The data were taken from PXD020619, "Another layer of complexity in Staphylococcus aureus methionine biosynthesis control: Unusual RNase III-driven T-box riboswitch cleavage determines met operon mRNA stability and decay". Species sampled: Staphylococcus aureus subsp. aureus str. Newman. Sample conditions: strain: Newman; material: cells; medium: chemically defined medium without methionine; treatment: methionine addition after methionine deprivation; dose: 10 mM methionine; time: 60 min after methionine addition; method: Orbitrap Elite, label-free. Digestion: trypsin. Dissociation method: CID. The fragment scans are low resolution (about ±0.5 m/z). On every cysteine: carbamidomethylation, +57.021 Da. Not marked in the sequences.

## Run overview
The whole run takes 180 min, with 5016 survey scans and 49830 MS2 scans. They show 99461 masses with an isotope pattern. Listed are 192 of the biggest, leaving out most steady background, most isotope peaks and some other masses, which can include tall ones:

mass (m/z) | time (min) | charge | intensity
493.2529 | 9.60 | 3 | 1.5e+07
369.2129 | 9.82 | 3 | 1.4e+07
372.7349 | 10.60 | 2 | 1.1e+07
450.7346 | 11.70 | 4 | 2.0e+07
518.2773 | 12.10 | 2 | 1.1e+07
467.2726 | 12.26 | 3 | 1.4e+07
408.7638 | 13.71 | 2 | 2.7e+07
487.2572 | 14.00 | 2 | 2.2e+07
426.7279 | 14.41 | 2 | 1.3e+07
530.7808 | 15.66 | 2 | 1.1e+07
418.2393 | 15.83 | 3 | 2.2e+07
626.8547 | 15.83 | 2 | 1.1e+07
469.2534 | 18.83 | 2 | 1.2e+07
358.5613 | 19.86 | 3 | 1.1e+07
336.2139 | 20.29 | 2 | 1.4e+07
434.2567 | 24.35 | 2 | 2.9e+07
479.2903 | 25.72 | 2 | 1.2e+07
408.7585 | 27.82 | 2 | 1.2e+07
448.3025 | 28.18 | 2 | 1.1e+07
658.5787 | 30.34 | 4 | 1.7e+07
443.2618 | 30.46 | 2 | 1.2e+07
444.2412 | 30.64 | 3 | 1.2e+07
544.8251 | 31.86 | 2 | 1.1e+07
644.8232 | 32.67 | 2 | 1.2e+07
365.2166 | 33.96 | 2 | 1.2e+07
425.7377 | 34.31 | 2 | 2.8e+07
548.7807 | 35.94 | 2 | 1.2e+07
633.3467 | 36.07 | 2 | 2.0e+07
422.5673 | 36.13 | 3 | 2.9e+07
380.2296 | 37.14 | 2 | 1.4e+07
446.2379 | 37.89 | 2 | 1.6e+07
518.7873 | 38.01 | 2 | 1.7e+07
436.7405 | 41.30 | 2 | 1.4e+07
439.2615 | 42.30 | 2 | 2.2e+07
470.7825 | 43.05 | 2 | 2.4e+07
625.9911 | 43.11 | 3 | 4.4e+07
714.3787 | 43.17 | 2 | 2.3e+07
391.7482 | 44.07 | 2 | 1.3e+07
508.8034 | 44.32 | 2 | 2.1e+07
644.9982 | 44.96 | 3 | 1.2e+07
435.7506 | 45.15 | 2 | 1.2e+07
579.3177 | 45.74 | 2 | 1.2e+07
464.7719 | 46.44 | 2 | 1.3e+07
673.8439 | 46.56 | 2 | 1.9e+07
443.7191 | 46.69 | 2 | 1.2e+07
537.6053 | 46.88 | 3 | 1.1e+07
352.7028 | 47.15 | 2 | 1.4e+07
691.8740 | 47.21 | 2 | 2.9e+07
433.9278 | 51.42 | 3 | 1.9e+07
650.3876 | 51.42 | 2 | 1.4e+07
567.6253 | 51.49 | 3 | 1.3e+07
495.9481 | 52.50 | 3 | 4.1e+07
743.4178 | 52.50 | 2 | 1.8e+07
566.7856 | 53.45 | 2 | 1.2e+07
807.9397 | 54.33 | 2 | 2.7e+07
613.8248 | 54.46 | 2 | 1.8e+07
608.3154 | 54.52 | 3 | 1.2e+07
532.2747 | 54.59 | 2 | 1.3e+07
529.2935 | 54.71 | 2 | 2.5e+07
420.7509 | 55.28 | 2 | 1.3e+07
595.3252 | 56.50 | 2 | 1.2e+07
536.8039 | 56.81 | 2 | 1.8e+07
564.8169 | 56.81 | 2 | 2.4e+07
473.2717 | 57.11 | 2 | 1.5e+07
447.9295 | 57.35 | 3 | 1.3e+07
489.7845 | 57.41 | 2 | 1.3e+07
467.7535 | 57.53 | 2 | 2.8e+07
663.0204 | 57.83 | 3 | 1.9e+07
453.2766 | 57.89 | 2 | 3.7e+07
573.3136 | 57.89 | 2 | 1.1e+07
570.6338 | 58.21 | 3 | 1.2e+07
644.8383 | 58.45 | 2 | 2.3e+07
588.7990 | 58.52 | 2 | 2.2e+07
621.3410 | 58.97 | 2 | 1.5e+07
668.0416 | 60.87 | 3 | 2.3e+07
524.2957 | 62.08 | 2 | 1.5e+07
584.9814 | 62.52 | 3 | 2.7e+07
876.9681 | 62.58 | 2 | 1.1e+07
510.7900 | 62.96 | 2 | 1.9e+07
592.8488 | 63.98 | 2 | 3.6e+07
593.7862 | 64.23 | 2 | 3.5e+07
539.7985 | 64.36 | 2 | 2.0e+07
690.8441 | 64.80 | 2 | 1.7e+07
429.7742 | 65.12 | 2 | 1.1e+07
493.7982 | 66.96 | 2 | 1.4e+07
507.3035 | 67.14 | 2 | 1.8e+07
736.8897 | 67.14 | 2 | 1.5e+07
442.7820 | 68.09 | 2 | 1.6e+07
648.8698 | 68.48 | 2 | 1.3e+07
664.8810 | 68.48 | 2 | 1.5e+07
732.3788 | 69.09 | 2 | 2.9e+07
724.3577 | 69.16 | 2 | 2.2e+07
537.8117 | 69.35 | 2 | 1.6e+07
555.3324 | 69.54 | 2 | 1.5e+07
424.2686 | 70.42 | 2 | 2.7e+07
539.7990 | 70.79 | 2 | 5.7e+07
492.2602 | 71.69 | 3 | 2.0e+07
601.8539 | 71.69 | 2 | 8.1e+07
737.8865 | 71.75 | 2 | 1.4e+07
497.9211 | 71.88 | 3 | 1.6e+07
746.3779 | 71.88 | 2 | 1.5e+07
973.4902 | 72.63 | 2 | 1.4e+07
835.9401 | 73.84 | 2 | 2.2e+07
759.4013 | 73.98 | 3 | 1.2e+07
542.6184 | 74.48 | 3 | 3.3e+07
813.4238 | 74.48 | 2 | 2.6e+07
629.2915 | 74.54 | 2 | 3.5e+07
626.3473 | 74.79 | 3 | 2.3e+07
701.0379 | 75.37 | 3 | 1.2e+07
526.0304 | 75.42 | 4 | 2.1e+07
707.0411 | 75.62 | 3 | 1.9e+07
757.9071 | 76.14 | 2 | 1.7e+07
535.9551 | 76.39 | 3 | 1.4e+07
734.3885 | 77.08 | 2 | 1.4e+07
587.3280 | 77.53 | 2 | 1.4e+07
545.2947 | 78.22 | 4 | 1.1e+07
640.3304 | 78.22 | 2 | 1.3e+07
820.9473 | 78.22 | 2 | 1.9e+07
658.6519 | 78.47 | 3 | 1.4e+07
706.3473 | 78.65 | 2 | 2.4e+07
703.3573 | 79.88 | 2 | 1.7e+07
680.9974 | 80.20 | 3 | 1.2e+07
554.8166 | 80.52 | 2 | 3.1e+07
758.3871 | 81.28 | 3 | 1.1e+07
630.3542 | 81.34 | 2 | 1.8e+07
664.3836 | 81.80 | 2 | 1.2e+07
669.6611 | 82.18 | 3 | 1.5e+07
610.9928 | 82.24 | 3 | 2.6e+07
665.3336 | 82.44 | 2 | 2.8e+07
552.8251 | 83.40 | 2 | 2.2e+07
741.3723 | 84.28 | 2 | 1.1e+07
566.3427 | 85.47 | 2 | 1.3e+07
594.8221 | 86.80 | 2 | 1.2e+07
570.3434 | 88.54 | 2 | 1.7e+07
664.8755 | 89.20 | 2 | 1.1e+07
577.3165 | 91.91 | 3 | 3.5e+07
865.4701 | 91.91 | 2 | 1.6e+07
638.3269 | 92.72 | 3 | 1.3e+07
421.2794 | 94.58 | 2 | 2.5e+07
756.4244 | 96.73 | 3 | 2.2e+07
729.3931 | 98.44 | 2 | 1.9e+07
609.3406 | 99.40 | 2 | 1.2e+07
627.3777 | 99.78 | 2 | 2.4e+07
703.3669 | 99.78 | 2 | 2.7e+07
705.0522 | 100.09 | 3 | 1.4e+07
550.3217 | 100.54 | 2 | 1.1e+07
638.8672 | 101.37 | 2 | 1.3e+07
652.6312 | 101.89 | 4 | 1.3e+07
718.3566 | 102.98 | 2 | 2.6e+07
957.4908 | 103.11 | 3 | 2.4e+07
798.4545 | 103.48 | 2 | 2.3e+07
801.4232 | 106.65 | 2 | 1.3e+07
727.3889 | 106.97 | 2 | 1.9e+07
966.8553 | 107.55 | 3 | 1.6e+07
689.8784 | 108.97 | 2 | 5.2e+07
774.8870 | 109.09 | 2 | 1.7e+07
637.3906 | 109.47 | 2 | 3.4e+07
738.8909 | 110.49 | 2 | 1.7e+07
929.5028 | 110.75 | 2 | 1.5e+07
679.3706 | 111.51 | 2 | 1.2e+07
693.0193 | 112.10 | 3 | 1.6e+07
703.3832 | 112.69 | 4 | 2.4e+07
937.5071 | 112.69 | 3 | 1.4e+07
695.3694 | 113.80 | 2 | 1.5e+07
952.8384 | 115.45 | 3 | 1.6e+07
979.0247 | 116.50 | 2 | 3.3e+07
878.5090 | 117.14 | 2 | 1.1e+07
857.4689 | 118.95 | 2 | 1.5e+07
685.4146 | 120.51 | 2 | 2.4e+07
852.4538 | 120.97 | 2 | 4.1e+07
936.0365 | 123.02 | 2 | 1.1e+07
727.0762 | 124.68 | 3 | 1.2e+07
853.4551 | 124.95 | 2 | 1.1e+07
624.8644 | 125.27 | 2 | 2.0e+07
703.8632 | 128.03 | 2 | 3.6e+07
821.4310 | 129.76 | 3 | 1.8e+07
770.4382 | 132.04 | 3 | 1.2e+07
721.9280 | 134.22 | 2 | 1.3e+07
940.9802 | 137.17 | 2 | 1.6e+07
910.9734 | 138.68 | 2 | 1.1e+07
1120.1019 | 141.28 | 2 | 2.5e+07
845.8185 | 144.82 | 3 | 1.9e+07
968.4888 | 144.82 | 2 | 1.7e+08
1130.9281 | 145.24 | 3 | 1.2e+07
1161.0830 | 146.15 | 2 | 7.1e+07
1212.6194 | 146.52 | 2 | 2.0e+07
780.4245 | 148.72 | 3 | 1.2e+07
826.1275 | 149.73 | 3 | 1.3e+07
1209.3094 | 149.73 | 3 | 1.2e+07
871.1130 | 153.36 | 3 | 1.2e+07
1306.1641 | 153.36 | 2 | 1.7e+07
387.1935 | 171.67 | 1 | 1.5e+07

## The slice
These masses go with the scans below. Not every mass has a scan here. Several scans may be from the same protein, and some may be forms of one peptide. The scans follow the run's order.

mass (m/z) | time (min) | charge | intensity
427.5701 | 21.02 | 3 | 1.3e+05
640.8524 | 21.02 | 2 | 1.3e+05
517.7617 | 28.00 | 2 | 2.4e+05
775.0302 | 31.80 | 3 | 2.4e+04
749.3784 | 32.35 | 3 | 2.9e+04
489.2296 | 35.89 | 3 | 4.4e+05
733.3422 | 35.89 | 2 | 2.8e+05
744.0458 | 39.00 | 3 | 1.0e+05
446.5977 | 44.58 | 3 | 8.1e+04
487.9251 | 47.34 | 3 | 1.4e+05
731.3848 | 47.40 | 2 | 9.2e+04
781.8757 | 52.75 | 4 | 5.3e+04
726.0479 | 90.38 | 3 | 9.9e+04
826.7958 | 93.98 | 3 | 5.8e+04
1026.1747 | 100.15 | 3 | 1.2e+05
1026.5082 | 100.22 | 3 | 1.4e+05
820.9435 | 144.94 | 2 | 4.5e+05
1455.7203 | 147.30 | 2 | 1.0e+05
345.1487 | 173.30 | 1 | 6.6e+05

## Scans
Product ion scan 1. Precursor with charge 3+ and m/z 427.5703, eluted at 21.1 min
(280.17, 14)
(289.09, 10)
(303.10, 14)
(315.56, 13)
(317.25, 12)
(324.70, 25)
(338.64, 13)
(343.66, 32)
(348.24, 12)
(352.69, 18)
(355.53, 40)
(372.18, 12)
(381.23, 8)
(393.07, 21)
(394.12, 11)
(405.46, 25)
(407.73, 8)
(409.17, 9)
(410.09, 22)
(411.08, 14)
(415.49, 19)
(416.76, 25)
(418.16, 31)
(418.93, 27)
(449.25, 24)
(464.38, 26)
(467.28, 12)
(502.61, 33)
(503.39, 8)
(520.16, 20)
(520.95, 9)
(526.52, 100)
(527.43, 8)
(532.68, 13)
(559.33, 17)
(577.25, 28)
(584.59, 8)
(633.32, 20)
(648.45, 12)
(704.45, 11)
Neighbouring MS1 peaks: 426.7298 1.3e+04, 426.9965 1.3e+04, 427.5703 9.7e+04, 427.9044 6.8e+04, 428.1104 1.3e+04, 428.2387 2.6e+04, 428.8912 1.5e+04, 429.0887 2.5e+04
Fragment matches: 348.24 -> y4+; 449.25 -> y5+; 577.25 -> y7+; 289.09 -> y7++; 324.70 -> y8++; 633.32 -> b6+; 317.25 -> b6++; 704.45 -> b7+; 352.69 -> b7++; 416.76 -> b9++; 467.28 -> b10++; 343.66 -> b7-H2O++; 520.16 -> y6+ or b5+
Possible peptides:
#1 TPHALIAGATGSGK 90%
Source protein: FtsK/SpoIIIE (DNA translocase stage III) family protein (NWMN_1634, A0A0H3K908)

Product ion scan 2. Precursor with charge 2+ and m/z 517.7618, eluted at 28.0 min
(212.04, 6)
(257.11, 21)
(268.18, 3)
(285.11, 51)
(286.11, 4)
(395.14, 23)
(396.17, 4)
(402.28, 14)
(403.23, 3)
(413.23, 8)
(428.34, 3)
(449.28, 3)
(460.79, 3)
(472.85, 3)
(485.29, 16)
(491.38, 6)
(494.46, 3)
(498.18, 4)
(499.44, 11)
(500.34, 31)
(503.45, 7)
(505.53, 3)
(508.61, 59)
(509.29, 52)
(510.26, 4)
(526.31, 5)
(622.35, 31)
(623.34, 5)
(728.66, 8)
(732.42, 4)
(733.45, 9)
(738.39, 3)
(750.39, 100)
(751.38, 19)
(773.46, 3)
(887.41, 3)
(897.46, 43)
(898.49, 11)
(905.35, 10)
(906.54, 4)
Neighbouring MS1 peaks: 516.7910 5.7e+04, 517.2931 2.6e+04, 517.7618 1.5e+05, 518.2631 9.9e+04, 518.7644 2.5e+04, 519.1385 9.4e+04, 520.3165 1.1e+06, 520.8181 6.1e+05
Fragment matches: 509.29 -> y4+; 622.35 -> y5+; 750.39 -> y6+; 897.46 -> y7+; 449.28 -> y7++; 285.11 -> b2+; 413.23 -> b3+; 526.31 -> b4+; 732.42 -> y6-H2O+; 733.45 -> y6-NH3+; 395.14 -> b3-H2O+; 257.11 -> a2+; 508.61 -> p-H2O++; 510.26 -> y4+ iso1; 623.34 -> y5+ iso1; 751.38 -> y6+ iso1; 898.49 -> y7+ iso1
Possible peptides:
#1 HFQIGYNR 99%
Source protein: FtsK/SpoIIIE (DNA translocase stage III) family protein (NWMN_1634, A0A0H3K908)

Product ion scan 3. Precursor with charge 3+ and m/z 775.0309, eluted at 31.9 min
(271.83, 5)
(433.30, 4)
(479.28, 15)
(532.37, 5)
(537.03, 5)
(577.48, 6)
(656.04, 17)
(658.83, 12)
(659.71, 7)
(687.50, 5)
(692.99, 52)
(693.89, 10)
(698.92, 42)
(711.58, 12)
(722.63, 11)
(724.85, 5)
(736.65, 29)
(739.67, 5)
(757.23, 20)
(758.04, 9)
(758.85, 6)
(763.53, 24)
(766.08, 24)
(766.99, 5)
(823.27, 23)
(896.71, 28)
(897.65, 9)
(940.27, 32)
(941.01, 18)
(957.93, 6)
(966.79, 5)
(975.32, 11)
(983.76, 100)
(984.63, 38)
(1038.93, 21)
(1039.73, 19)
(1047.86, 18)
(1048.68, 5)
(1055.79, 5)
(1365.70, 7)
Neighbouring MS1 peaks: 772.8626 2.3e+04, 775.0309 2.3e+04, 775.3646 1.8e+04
Fragment matches: 271.83 -> y4++; 479.28 -> y8++; 537.03 -> y9++; 722.63 -> y12++; 823.27 -> y14++; 896.71 -> y15++; 940.27 -> y16++; 983.76 -> y17++; 656.04 -> y17+++; 1047.86 -> y18++; 698.92 -> y18+++; 736.65 -> y19+++; 1365.70 -> b12+; 724.85 -> b13-H2O++; 1038.93 -> y18-NH3++ or y18-H2O++
Possible peptides:
#1 DLQSSFSNKNEDTANENRPR as its M+1 isotope 40%
#2 DLQSSFSNKN[+0.9840]EDTANENRPR 25%
#3 DLQSSFSNKNEDTANEN[+0.9840]RPR 10%
#4 DLQSSFSNKNEDTAN[+0.9840]ENRPR 10%
Source protein: FtsK/SpoIIIE (DNA translocase stage III) family protein (NWMN_1634, A0A0H3K908)

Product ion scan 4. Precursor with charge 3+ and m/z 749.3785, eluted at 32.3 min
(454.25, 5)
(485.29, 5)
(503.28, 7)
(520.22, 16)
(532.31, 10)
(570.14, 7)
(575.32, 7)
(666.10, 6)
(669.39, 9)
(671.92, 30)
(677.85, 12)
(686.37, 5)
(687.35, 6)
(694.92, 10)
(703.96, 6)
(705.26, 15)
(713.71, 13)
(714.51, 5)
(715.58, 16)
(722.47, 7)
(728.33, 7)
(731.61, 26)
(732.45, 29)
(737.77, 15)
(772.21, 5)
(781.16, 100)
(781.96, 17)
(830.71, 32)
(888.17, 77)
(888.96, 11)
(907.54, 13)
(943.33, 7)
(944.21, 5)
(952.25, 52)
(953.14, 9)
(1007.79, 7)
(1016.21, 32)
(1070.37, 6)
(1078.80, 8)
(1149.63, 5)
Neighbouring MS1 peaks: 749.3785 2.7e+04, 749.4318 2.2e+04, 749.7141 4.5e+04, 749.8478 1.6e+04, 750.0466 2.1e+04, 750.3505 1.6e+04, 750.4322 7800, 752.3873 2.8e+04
Fragment matches: 532.31 -> y4+; 694.92 -> y12++; 781.16 -> y14++; 830.71 -> y15++; 888.17 -> y16++; 952.25 -> y17++; 1016.21 -> y18++; 677.85 -> y18+++; 686.37 -> b6+; 454.25 -> b4-H2O+; 570.14 -> b5-NH3+; 669.39 -> b6-NH3+
Possible peptides:
#1 TNQQDVATNQAVQTSKPM[+15.9949]IR 90%
Source protein: FtsK/SpoIIIE (DNA translocase stage III) family protein (NWMN_1634, A0A0H3K908)

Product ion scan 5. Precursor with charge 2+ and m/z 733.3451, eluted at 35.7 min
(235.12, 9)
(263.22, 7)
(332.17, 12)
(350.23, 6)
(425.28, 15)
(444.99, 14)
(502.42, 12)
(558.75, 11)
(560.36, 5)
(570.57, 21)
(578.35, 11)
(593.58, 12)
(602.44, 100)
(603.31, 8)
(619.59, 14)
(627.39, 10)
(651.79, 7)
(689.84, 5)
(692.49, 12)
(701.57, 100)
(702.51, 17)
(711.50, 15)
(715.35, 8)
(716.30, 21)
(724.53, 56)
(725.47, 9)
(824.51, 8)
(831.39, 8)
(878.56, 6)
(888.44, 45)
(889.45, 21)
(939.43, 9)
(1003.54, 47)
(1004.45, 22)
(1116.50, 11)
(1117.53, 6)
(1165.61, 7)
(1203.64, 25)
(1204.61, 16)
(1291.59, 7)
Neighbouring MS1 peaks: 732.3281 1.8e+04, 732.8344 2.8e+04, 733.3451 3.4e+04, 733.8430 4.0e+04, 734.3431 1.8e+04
Fragment matches: 425.28 -> y3+; 627.39 -> y5+; 831.39 -> y7+; 888.44 -> y8+; 444.99 -> y8++; 1003.54 -> y9+; 502.42 -> y9++; 1116.50 -> y10+; 558.75 -> y10++; 1203.64 -> y11+; 602.44 -> y11++; 651.79 -> y12++; 263.22 -> b2+; 350.23 -> b3+; 578.35 -> b5+; 692.49 -> b7+; 1291.59 -> b12+; 593.58 -> y11-H2O++; 332.17 -> b3-H2O+; 560.36 -> b5-H2O+; 235.12 -> a2+; 724.53 -> p-H2O++; 889.45 -> y8+ iso1; 1004.45 -> y9+ iso1; 1117.53 -> y10+ iso1; 1204.61 -> y11+ iso1
Possible peptides:
#1 YVSIDGGM[+15.9949]SDHIR 90%
Source protein: Diaminopimelate decarboxylase (lysA, A0A0H3KCP4)

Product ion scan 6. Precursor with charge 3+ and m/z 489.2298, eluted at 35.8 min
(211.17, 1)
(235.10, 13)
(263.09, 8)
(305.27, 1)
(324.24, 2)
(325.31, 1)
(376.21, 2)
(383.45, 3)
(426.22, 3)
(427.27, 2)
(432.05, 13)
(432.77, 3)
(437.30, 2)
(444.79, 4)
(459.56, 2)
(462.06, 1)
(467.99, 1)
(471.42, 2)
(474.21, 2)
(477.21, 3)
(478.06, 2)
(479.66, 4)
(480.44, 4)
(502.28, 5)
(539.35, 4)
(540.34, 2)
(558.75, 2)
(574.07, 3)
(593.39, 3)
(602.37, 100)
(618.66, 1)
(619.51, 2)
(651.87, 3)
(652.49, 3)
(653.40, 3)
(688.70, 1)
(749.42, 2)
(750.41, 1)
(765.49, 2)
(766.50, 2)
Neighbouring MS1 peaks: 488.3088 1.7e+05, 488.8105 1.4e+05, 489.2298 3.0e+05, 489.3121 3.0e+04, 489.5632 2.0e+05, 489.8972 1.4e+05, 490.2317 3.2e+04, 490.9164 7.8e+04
Same neutral mass as scan 5, at another charge and at about the same time. Shared peaks include that scan's b2+, y8++, y9++, y10++, y11++ and y12++.
Fragment matches: 444.79 -> y8++; 502.28 -> y9++; 558.75 -> y10++; 602.37 -> y11++; 651.87 -> y12++; 263.09 -> b2+; 235.10 -> a2+
Possible peptides:
#1 YVSIDGGM[+15.9949]SDHIR 99%
Source protein: Diaminopimelate decarboxylase (lysA, A0A0H3KCP4)

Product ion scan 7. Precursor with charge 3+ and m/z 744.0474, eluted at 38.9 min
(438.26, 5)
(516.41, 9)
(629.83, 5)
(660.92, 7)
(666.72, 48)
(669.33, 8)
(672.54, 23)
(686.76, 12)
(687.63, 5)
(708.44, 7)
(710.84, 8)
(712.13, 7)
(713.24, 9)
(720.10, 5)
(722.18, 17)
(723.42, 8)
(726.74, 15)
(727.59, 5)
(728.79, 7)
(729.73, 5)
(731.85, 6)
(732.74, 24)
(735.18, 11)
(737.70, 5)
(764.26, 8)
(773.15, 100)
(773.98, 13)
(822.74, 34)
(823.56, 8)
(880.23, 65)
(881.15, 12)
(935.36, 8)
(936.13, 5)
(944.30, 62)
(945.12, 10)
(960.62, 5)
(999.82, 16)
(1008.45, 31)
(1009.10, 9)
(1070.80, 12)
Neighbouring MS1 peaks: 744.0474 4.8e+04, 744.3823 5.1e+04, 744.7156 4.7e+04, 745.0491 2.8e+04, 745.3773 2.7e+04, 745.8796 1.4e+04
Relative to scan 4, this peptide measures about 15.99 Da lighter. Moved by the same mass, divided by the ion's charge: that scan's y4+ to 516.41, y12++ to 686.76, y14++ to 773.15, y15++ to 822.74, y16++ to 880.23.
Fragment matches: 516.41 -> y4+; 960.62 -> y8+; 686.76 -> y12++; 737.70 -> y13++; 773.15 -> y14++; 822.74 -> y15++; 880.23 -> y16++; 944.30 -> y17++; 1008.45 -> y18++; 672.54 -> y18+++; 669.33 -> b6-NH3+
Possible peptides:
#1 TNQQDVATNQAVQTSKPMIR 99%
Source protein: FtsK/SpoIIIE (DNA translocase stage III) family protein (NWMN_1634, A0A0H3K908)

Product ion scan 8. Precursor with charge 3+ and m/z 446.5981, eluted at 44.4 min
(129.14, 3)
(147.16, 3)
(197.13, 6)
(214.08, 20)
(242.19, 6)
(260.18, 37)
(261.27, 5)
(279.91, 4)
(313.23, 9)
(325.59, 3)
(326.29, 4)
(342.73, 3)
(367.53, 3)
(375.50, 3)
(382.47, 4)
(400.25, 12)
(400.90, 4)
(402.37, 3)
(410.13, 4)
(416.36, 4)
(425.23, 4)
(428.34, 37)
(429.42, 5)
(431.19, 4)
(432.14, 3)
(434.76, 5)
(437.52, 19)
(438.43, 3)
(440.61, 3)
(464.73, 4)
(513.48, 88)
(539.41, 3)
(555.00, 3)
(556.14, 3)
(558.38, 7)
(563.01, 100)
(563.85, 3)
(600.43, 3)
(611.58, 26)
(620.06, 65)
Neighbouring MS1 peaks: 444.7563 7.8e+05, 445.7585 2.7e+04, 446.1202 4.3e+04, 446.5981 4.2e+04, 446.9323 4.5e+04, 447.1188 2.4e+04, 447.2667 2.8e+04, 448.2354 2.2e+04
Fragment matches: 147.16 -> y1+; 558.38 -> y5+; 400.25 -> y7++; 464.73 -> y8++; 513.48 -> y9++; 563.01 -> y10++; 620.06 -> y11++; 214.08 -> b2+; 313.23 -> b3+; 410.13 -> b4+; 539.41 -> b5+; 129.14 -> y1-H2O+; 197.13 -> b2-NH3+
Possible peptides:
#1 VNVPELKPVQSK 99%
Source protein: FtsK/SpoIIIE (DNA translocase stage III) family protein (NWMN_1634, A0A0H3K908)

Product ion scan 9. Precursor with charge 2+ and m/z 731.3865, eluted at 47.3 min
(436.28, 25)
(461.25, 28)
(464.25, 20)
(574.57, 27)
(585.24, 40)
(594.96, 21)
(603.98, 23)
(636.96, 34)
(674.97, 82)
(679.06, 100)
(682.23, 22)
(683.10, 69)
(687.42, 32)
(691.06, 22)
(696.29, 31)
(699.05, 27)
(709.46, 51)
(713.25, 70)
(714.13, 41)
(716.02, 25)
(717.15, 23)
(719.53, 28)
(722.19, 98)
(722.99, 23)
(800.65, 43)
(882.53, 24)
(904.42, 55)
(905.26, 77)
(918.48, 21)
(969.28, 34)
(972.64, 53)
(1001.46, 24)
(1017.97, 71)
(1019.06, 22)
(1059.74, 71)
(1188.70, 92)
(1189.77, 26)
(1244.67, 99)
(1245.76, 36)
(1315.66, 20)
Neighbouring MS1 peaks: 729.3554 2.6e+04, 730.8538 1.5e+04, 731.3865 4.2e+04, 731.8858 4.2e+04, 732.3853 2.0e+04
Fragment matches: 461.25 -> y4+; 574.57 -> y5+; 687.42 -> y6+; 800.65 -> y7+; 972.64 -> y9+; 1059.74 -> y10+; 1188.70 -> y11+; 594.96 -> y11++; 674.97 -> y12++; 1001.46 -> b9+; 1244.67 -> b11+; 1315.66 -> b12+; 722.19 -> p-H2O++; 1189.77 -> y11+ iso1; 1245.76 -> b11+ iso1
Possible peptides:
#1 LCESGDIIIKDAK 99%
Source protein: Diaminopimelate decarboxylase (lysA, A0A0H3KCP4)

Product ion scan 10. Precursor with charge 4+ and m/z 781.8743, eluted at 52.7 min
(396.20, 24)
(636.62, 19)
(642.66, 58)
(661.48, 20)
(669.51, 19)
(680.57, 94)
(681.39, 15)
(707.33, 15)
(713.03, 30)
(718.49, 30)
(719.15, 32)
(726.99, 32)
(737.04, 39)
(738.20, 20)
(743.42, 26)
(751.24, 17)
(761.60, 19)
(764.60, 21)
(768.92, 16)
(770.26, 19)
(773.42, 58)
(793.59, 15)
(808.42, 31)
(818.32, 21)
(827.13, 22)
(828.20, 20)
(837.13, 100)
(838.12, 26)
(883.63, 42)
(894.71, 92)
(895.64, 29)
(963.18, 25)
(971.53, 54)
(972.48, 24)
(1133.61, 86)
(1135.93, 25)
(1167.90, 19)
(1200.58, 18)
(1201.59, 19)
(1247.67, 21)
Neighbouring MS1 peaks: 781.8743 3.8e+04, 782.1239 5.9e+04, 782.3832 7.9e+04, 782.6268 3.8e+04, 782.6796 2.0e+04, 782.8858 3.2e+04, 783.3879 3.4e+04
Fragment matches: 680.57 -> y11++; 737.04 -> y12++; 793.59 -> y13++; 837.13 -> y14++; 894.71 -> y15++; 963.18 -> y16++; 642.66 -> y16+++; 719.15 -> y18+++; 743.42 -> b6+; 971.53 -> b8+; 1200.58 -> b10+; 669.51 -> b11++; 726.99 -> b12++; 770.26 -> b13++; 827.13 -> b14++; 883.63 -> b15++; 1167.90 -> b20++; 761.60 -> b13-H2O++; 396.20 -> b3-H2O+ or y6++; 972.48 -> b8+ iso1
Possible peptides:
#1 RQESQNIDNDHDSLLPQNNDIYSRPR 90%
Source protein: FtsK/SpoIIIE (DNA translocase stage III) family protein (NWMN_1634, A0A0H3K908)

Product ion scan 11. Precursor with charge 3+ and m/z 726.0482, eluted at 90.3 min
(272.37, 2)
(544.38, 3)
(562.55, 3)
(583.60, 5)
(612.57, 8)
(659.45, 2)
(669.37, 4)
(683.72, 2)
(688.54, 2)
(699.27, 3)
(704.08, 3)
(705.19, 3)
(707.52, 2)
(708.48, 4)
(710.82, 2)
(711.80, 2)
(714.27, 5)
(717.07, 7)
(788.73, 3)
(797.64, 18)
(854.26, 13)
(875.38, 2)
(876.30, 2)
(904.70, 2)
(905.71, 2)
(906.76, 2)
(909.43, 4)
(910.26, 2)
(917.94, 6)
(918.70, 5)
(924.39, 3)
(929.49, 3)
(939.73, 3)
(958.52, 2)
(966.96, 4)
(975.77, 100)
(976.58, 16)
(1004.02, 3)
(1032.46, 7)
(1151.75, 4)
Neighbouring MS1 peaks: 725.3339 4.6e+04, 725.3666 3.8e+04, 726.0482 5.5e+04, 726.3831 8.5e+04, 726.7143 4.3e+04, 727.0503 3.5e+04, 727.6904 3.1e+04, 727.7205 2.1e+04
Fragment matches: 544.38 -> y5+; 659.45 -> y6+; 797.64 -> y15++; 854.26 -> y16++; 917.94 -> y17++; 975.77 -> y18++
Possible peptides:
#1 IIDQLEQLGYVSSAN[+0.9840]GSKPR 95%
Source protein: FtsK/SpoIIIE (DNA translocase stage III) family protein (NWMN_1634, A0A0H3K908)

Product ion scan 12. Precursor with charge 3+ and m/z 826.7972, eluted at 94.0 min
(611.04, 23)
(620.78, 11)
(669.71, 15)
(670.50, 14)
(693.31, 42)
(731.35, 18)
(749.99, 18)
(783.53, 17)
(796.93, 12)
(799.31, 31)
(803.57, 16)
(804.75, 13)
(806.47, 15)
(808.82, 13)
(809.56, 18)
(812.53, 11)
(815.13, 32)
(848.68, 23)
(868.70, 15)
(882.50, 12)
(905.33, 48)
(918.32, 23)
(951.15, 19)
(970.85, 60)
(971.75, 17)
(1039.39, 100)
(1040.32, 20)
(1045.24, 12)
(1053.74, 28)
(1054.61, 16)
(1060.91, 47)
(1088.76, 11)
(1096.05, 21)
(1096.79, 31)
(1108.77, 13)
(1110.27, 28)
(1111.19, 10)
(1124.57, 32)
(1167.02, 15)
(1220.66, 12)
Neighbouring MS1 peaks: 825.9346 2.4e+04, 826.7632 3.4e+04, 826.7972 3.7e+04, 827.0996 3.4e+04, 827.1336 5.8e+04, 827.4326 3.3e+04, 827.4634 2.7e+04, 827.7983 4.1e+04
Fragment matches: 799.31 -> y15++; 848.68 -> y16++; 905.33 -> y17++; 970.85 -> y18++; 1039.39 -> y19++; 693.31 -> y19+++; 1096.05 -> y20++; 1124.57 -> y21++; 749.99 -> y21+++; 783.53 -> b7+; 882.50 -> b8+; 669.71 -> b12++; 868.70 -> b16++; 918.32 -> b17++; 1053.74 -> b20++; 1110.27 -> b21++; 1167.02 -> b22++
Possible peptides:
#1 ACGIHMLVATQRPSVNVITGLIK 99%
Source protein: FtsK/SpoIIIE (DNA translocase stage III) family protein (NWMN_1634, A0A0H3K908)

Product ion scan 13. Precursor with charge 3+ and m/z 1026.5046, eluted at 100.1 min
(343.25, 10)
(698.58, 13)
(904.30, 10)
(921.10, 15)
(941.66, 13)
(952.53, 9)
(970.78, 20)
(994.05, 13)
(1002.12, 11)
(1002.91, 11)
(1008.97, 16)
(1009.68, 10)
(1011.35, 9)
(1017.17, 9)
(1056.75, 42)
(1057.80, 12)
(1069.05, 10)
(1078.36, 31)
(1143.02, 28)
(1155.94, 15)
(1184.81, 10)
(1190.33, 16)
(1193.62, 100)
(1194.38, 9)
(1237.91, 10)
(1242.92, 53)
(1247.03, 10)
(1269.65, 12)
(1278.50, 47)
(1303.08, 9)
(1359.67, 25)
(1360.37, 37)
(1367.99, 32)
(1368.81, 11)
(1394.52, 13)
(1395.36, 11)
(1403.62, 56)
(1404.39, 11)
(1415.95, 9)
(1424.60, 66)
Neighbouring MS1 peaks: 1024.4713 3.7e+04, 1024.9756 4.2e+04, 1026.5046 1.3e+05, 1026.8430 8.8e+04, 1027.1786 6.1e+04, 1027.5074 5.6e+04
Fragment matches: 343.25 -> y3+; 698.58 -> y6+; 941.66 -> y8+; 1056.75 -> y9+; 1155.94 -> y10+; 921.10 -> y16++; 970.78 -> y17++; 1078.36 -> y19++; 1143.02 -> y20++; 1193.62 -> y21++; 1242.92 -> y22++; 1278.50 -> y23++; 1360.37 -> y24++; 1424.60 -> y25++; 1009.68 -> b9+; 1069.05 -> b19++; 1247.03 -> b22++; 1403.62 -> b25++; 1184.81 -> y21-H2O++; 1415.95 -> y25-H2O++; 1303.08 -> b23-H2O++ or b23-NH3++; 1367.99 -> b24++ or y12-NH3+; 1057.80 -> y9+ iso1
Possible peptides:
#1 TQEYAVTESQ[+0.9840]VNNIDKTVDNEIELAPR 40%
#2 TQEYAVTESQVN[+0.9840]NIDKTVDNEIELAPR 25%
#3 TQEYAVTESQVNN[+0.9840]IDKTVDNEIELAPR 25%
Source protein: FtsK/SpoIIIE (DNA translocase stage III) family protein (NWMN_1634, A0A0H3K908)

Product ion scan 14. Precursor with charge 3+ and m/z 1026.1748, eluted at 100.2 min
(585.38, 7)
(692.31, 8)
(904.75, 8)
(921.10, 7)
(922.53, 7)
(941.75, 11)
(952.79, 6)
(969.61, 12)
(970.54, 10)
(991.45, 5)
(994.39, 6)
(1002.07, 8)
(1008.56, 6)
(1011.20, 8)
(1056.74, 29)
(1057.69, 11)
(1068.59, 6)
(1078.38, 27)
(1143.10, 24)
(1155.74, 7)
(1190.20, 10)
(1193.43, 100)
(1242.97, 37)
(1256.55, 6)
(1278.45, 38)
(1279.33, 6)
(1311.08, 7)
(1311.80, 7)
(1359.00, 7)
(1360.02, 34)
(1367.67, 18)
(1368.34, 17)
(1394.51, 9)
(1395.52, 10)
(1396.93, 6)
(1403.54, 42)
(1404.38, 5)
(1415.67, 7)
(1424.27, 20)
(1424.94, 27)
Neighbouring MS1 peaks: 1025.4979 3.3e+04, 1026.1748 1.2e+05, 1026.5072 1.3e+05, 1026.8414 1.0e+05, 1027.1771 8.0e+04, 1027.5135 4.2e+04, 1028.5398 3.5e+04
Fragment matches: 585.38 -> y5+; 941.75 -> y8+; 1056.74 -> y9+; 1155.74 -> y10+; 921.10 -> y16++; 1078.38 -> y19++; 1193.43 -> y21++; 1242.97 -> y22++; 1278.45 -> y23++; 1360.02 -> y24++; 1424.27 -> y25++; 692.31 -> b6+; 922.53 -> b8+; 1011.20 -> b18++; 1068.59 -> b19++; 1190.20 -> b21++; 1403.54 -> b25++; 991.45 -> b9-H2O+; 952.79 -> b17-H2O++; 1002.07 -> b18-H2O++; 1359.00 -> b24-H2O++; 1394.51 -> b25-H2O++; 1367.67 -> b24++ or y12-NH3+; 1057.69 -> y9+ iso1
Possible peptides:
#1 TQEYAVTESQVNNIDKTVDNEIELAPR 99%
Source protein: FtsK/SpoIIIE (DNA translocase stage III) family protein (NWMN_1634, A0A0H3K908)

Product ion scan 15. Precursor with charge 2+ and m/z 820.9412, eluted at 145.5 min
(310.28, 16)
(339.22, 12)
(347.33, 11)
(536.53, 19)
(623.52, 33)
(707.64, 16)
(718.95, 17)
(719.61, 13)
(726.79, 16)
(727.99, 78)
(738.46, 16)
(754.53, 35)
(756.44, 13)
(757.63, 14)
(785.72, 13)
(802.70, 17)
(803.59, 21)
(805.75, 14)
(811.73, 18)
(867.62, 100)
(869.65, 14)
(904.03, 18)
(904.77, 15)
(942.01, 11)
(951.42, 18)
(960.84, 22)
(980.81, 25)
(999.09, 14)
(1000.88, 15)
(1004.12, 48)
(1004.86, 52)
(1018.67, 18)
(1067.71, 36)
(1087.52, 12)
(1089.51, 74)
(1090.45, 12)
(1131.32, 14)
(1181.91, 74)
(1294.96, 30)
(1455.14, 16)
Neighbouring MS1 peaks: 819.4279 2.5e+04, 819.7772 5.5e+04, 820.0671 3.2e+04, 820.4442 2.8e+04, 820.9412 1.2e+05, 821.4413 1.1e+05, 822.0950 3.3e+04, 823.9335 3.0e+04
Fragment matches: 310.28 -> y2+; 536.53 -> y4+; 623.52 -> y5+; 754.53 -> y6+; 867.62 -> y7+; 980.81 -> y8+; 1067.71 -> y9+; 1181.91 -> y10+; 1294.96 -> y11+; 727.99 -> y12++; 347.33 -> b3+; 1018.67 -> b9+; 756.44 -> b7-H2O+; 869.65 -> b8-H2O+
Possible peptides:
#1 SVCINSILMSLLYK 99%
Source protein: FtsK/SpoIIIE (DNA translocase stage III) family protein (NWMN_1634, A0A0H3K908)

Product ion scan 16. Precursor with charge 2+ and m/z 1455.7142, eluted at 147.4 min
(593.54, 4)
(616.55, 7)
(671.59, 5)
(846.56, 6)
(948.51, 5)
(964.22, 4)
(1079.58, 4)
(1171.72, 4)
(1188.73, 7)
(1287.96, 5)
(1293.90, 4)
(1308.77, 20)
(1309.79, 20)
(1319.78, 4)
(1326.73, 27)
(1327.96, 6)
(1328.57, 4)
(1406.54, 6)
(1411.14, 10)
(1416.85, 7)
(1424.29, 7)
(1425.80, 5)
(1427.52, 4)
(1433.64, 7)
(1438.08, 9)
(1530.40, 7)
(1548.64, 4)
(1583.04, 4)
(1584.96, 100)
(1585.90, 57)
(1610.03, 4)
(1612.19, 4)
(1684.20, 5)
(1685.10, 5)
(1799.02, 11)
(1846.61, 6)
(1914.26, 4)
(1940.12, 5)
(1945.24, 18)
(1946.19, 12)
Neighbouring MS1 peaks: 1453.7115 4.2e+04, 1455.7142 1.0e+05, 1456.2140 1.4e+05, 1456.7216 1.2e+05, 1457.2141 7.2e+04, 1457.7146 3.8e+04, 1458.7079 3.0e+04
Fragment matches: 616.55 -> y6+; 846.56 -> y8+; 1188.73 -> y11+; 1287.96 -> y12+; 1416.85 -> y13+; 1584.96 -> y15+; 1945.24 -> y18+; 1326.73 -> b11+; 1171.72 -> y11-NH3+; 964.22 -> y18-H2O++; 948.51 -> b8-H2O+; 1308.77 -> b11-H2O+; 1585.90 -> y15+ iso1; 1946.19 -> y18+ iso1
Possible peptides:
#1 ELNDALFYFNVPAEVQDVTEGPSVTR 90%
Source protein: FtsK/SpoIIIE (DNA translocase stage III) family protein (NWMN_1634, A0A0H3K908)

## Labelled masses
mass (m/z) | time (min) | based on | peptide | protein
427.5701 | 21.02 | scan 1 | TPHALIAGATGSGK | FtsK/SpoIIIE (DNA translocase stage III) family protein (A0A0H3K908)
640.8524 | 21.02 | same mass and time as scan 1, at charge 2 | TPHALIAGATGSGK | FtsK/SpoIIIE (DNA translocase stage III) family protein (A0A0H3K908)
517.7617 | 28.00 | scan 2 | HFQIGYNR | FtsK/SpoIIIE (DNA translocase stage III) family protein (A0A0H3K908)
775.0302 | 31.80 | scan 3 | DLQSSFSNKNEDTANENRPR as its M+1 isotope (uncertain) | FtsK/SpoIIIE (DNA translocase stage III) family protein (A0A0H3K908)
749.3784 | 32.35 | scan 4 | TNQQDVATNQAVQTSKPM[+15.9949]IR | FtsK/SpoIIIE (DNA translocase stage III) family protein (A0A0H3K908)
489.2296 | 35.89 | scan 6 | YVSIDGGM[+15.9949]SDHIR | lysA
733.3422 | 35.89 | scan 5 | YVSIDGGM[+15.9949]SDHIR | lysA
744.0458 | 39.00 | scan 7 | TNQQDVATNQAVQTSKPMIR | FtsK/SpoIIIE (DNA translocase stage III) family protein (A0A0H3K908)
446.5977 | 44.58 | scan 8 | VNVPELKPVQSK | FtsK/SpoIIIE (DNA translocase stage III) family protein (A0A0H3K908)
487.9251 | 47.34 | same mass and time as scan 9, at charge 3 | LCESGDIIIKDAK | lysA
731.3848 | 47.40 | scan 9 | LCESGDIIIKDAK | lysA
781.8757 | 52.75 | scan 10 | RQESQNIDNDHDSLLPQNNDIYSRPR | FtsK/SpoIIIE (DNA translocase stage III) family protein (A0A0H3K908)
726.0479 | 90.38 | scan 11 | IIDQLEQLGYVSSAN[+0.9840]GSKPR | FtsK/SpoIIIE (DNA translocase stage III) family protein (A0A0H3K908)
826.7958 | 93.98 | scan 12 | ACGIHMLVATQRPSVNVITGLIK | FtsK/SpoIIIE (DNA translocase stage III) family protein (A0A0H3K908)
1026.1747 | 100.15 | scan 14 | TQEYAVTESQVNNIDKTVDNEIELAPR | FtsK/SpoIIIE (DNA translocase stage III) family protein (A0A0H3K908)
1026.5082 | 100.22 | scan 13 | TQEYAVTESQ[+0.9840]VNNIDKTVDNEIELAPR (site uncertain) | FtsK/SpoIIIE (DNA translocase stage III) family protein (A0A0H3K908)
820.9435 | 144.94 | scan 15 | SVCINSILMSLLYK | FtsK/SpoIIIE (DNA translocase stage III) family protein (A0A0H3K908)
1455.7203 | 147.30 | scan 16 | ELNDALFYFNVPAEVQDVTEGPSVTR | FtsK/SpoIIIE (DNA translocase stage III) family protein (A0A0H3K908)
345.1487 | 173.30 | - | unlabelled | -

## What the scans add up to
- Scans 1, 2, 3, 4, 7, 8, 10, 11, 12, 13, 14, 15 and 16: 11 peptides of FtsK/SpoIIIE (DNA translocase stage III) family protein (NWMN_1634, A0A0H3K908). These scans cover residues 26-51, 505-531, 632-643, 770-809, 841-866, 958-985, 1096-1118, 1232-1239 and 1243-1262 of its 1274 residues.
- Scans 5, 6 and 9: 2 peptides of Diaminopimelate decarboxylase (lysA, A0A0H3KCP4). These scans cover residues 307-319 and 348-360 of its 421 residues.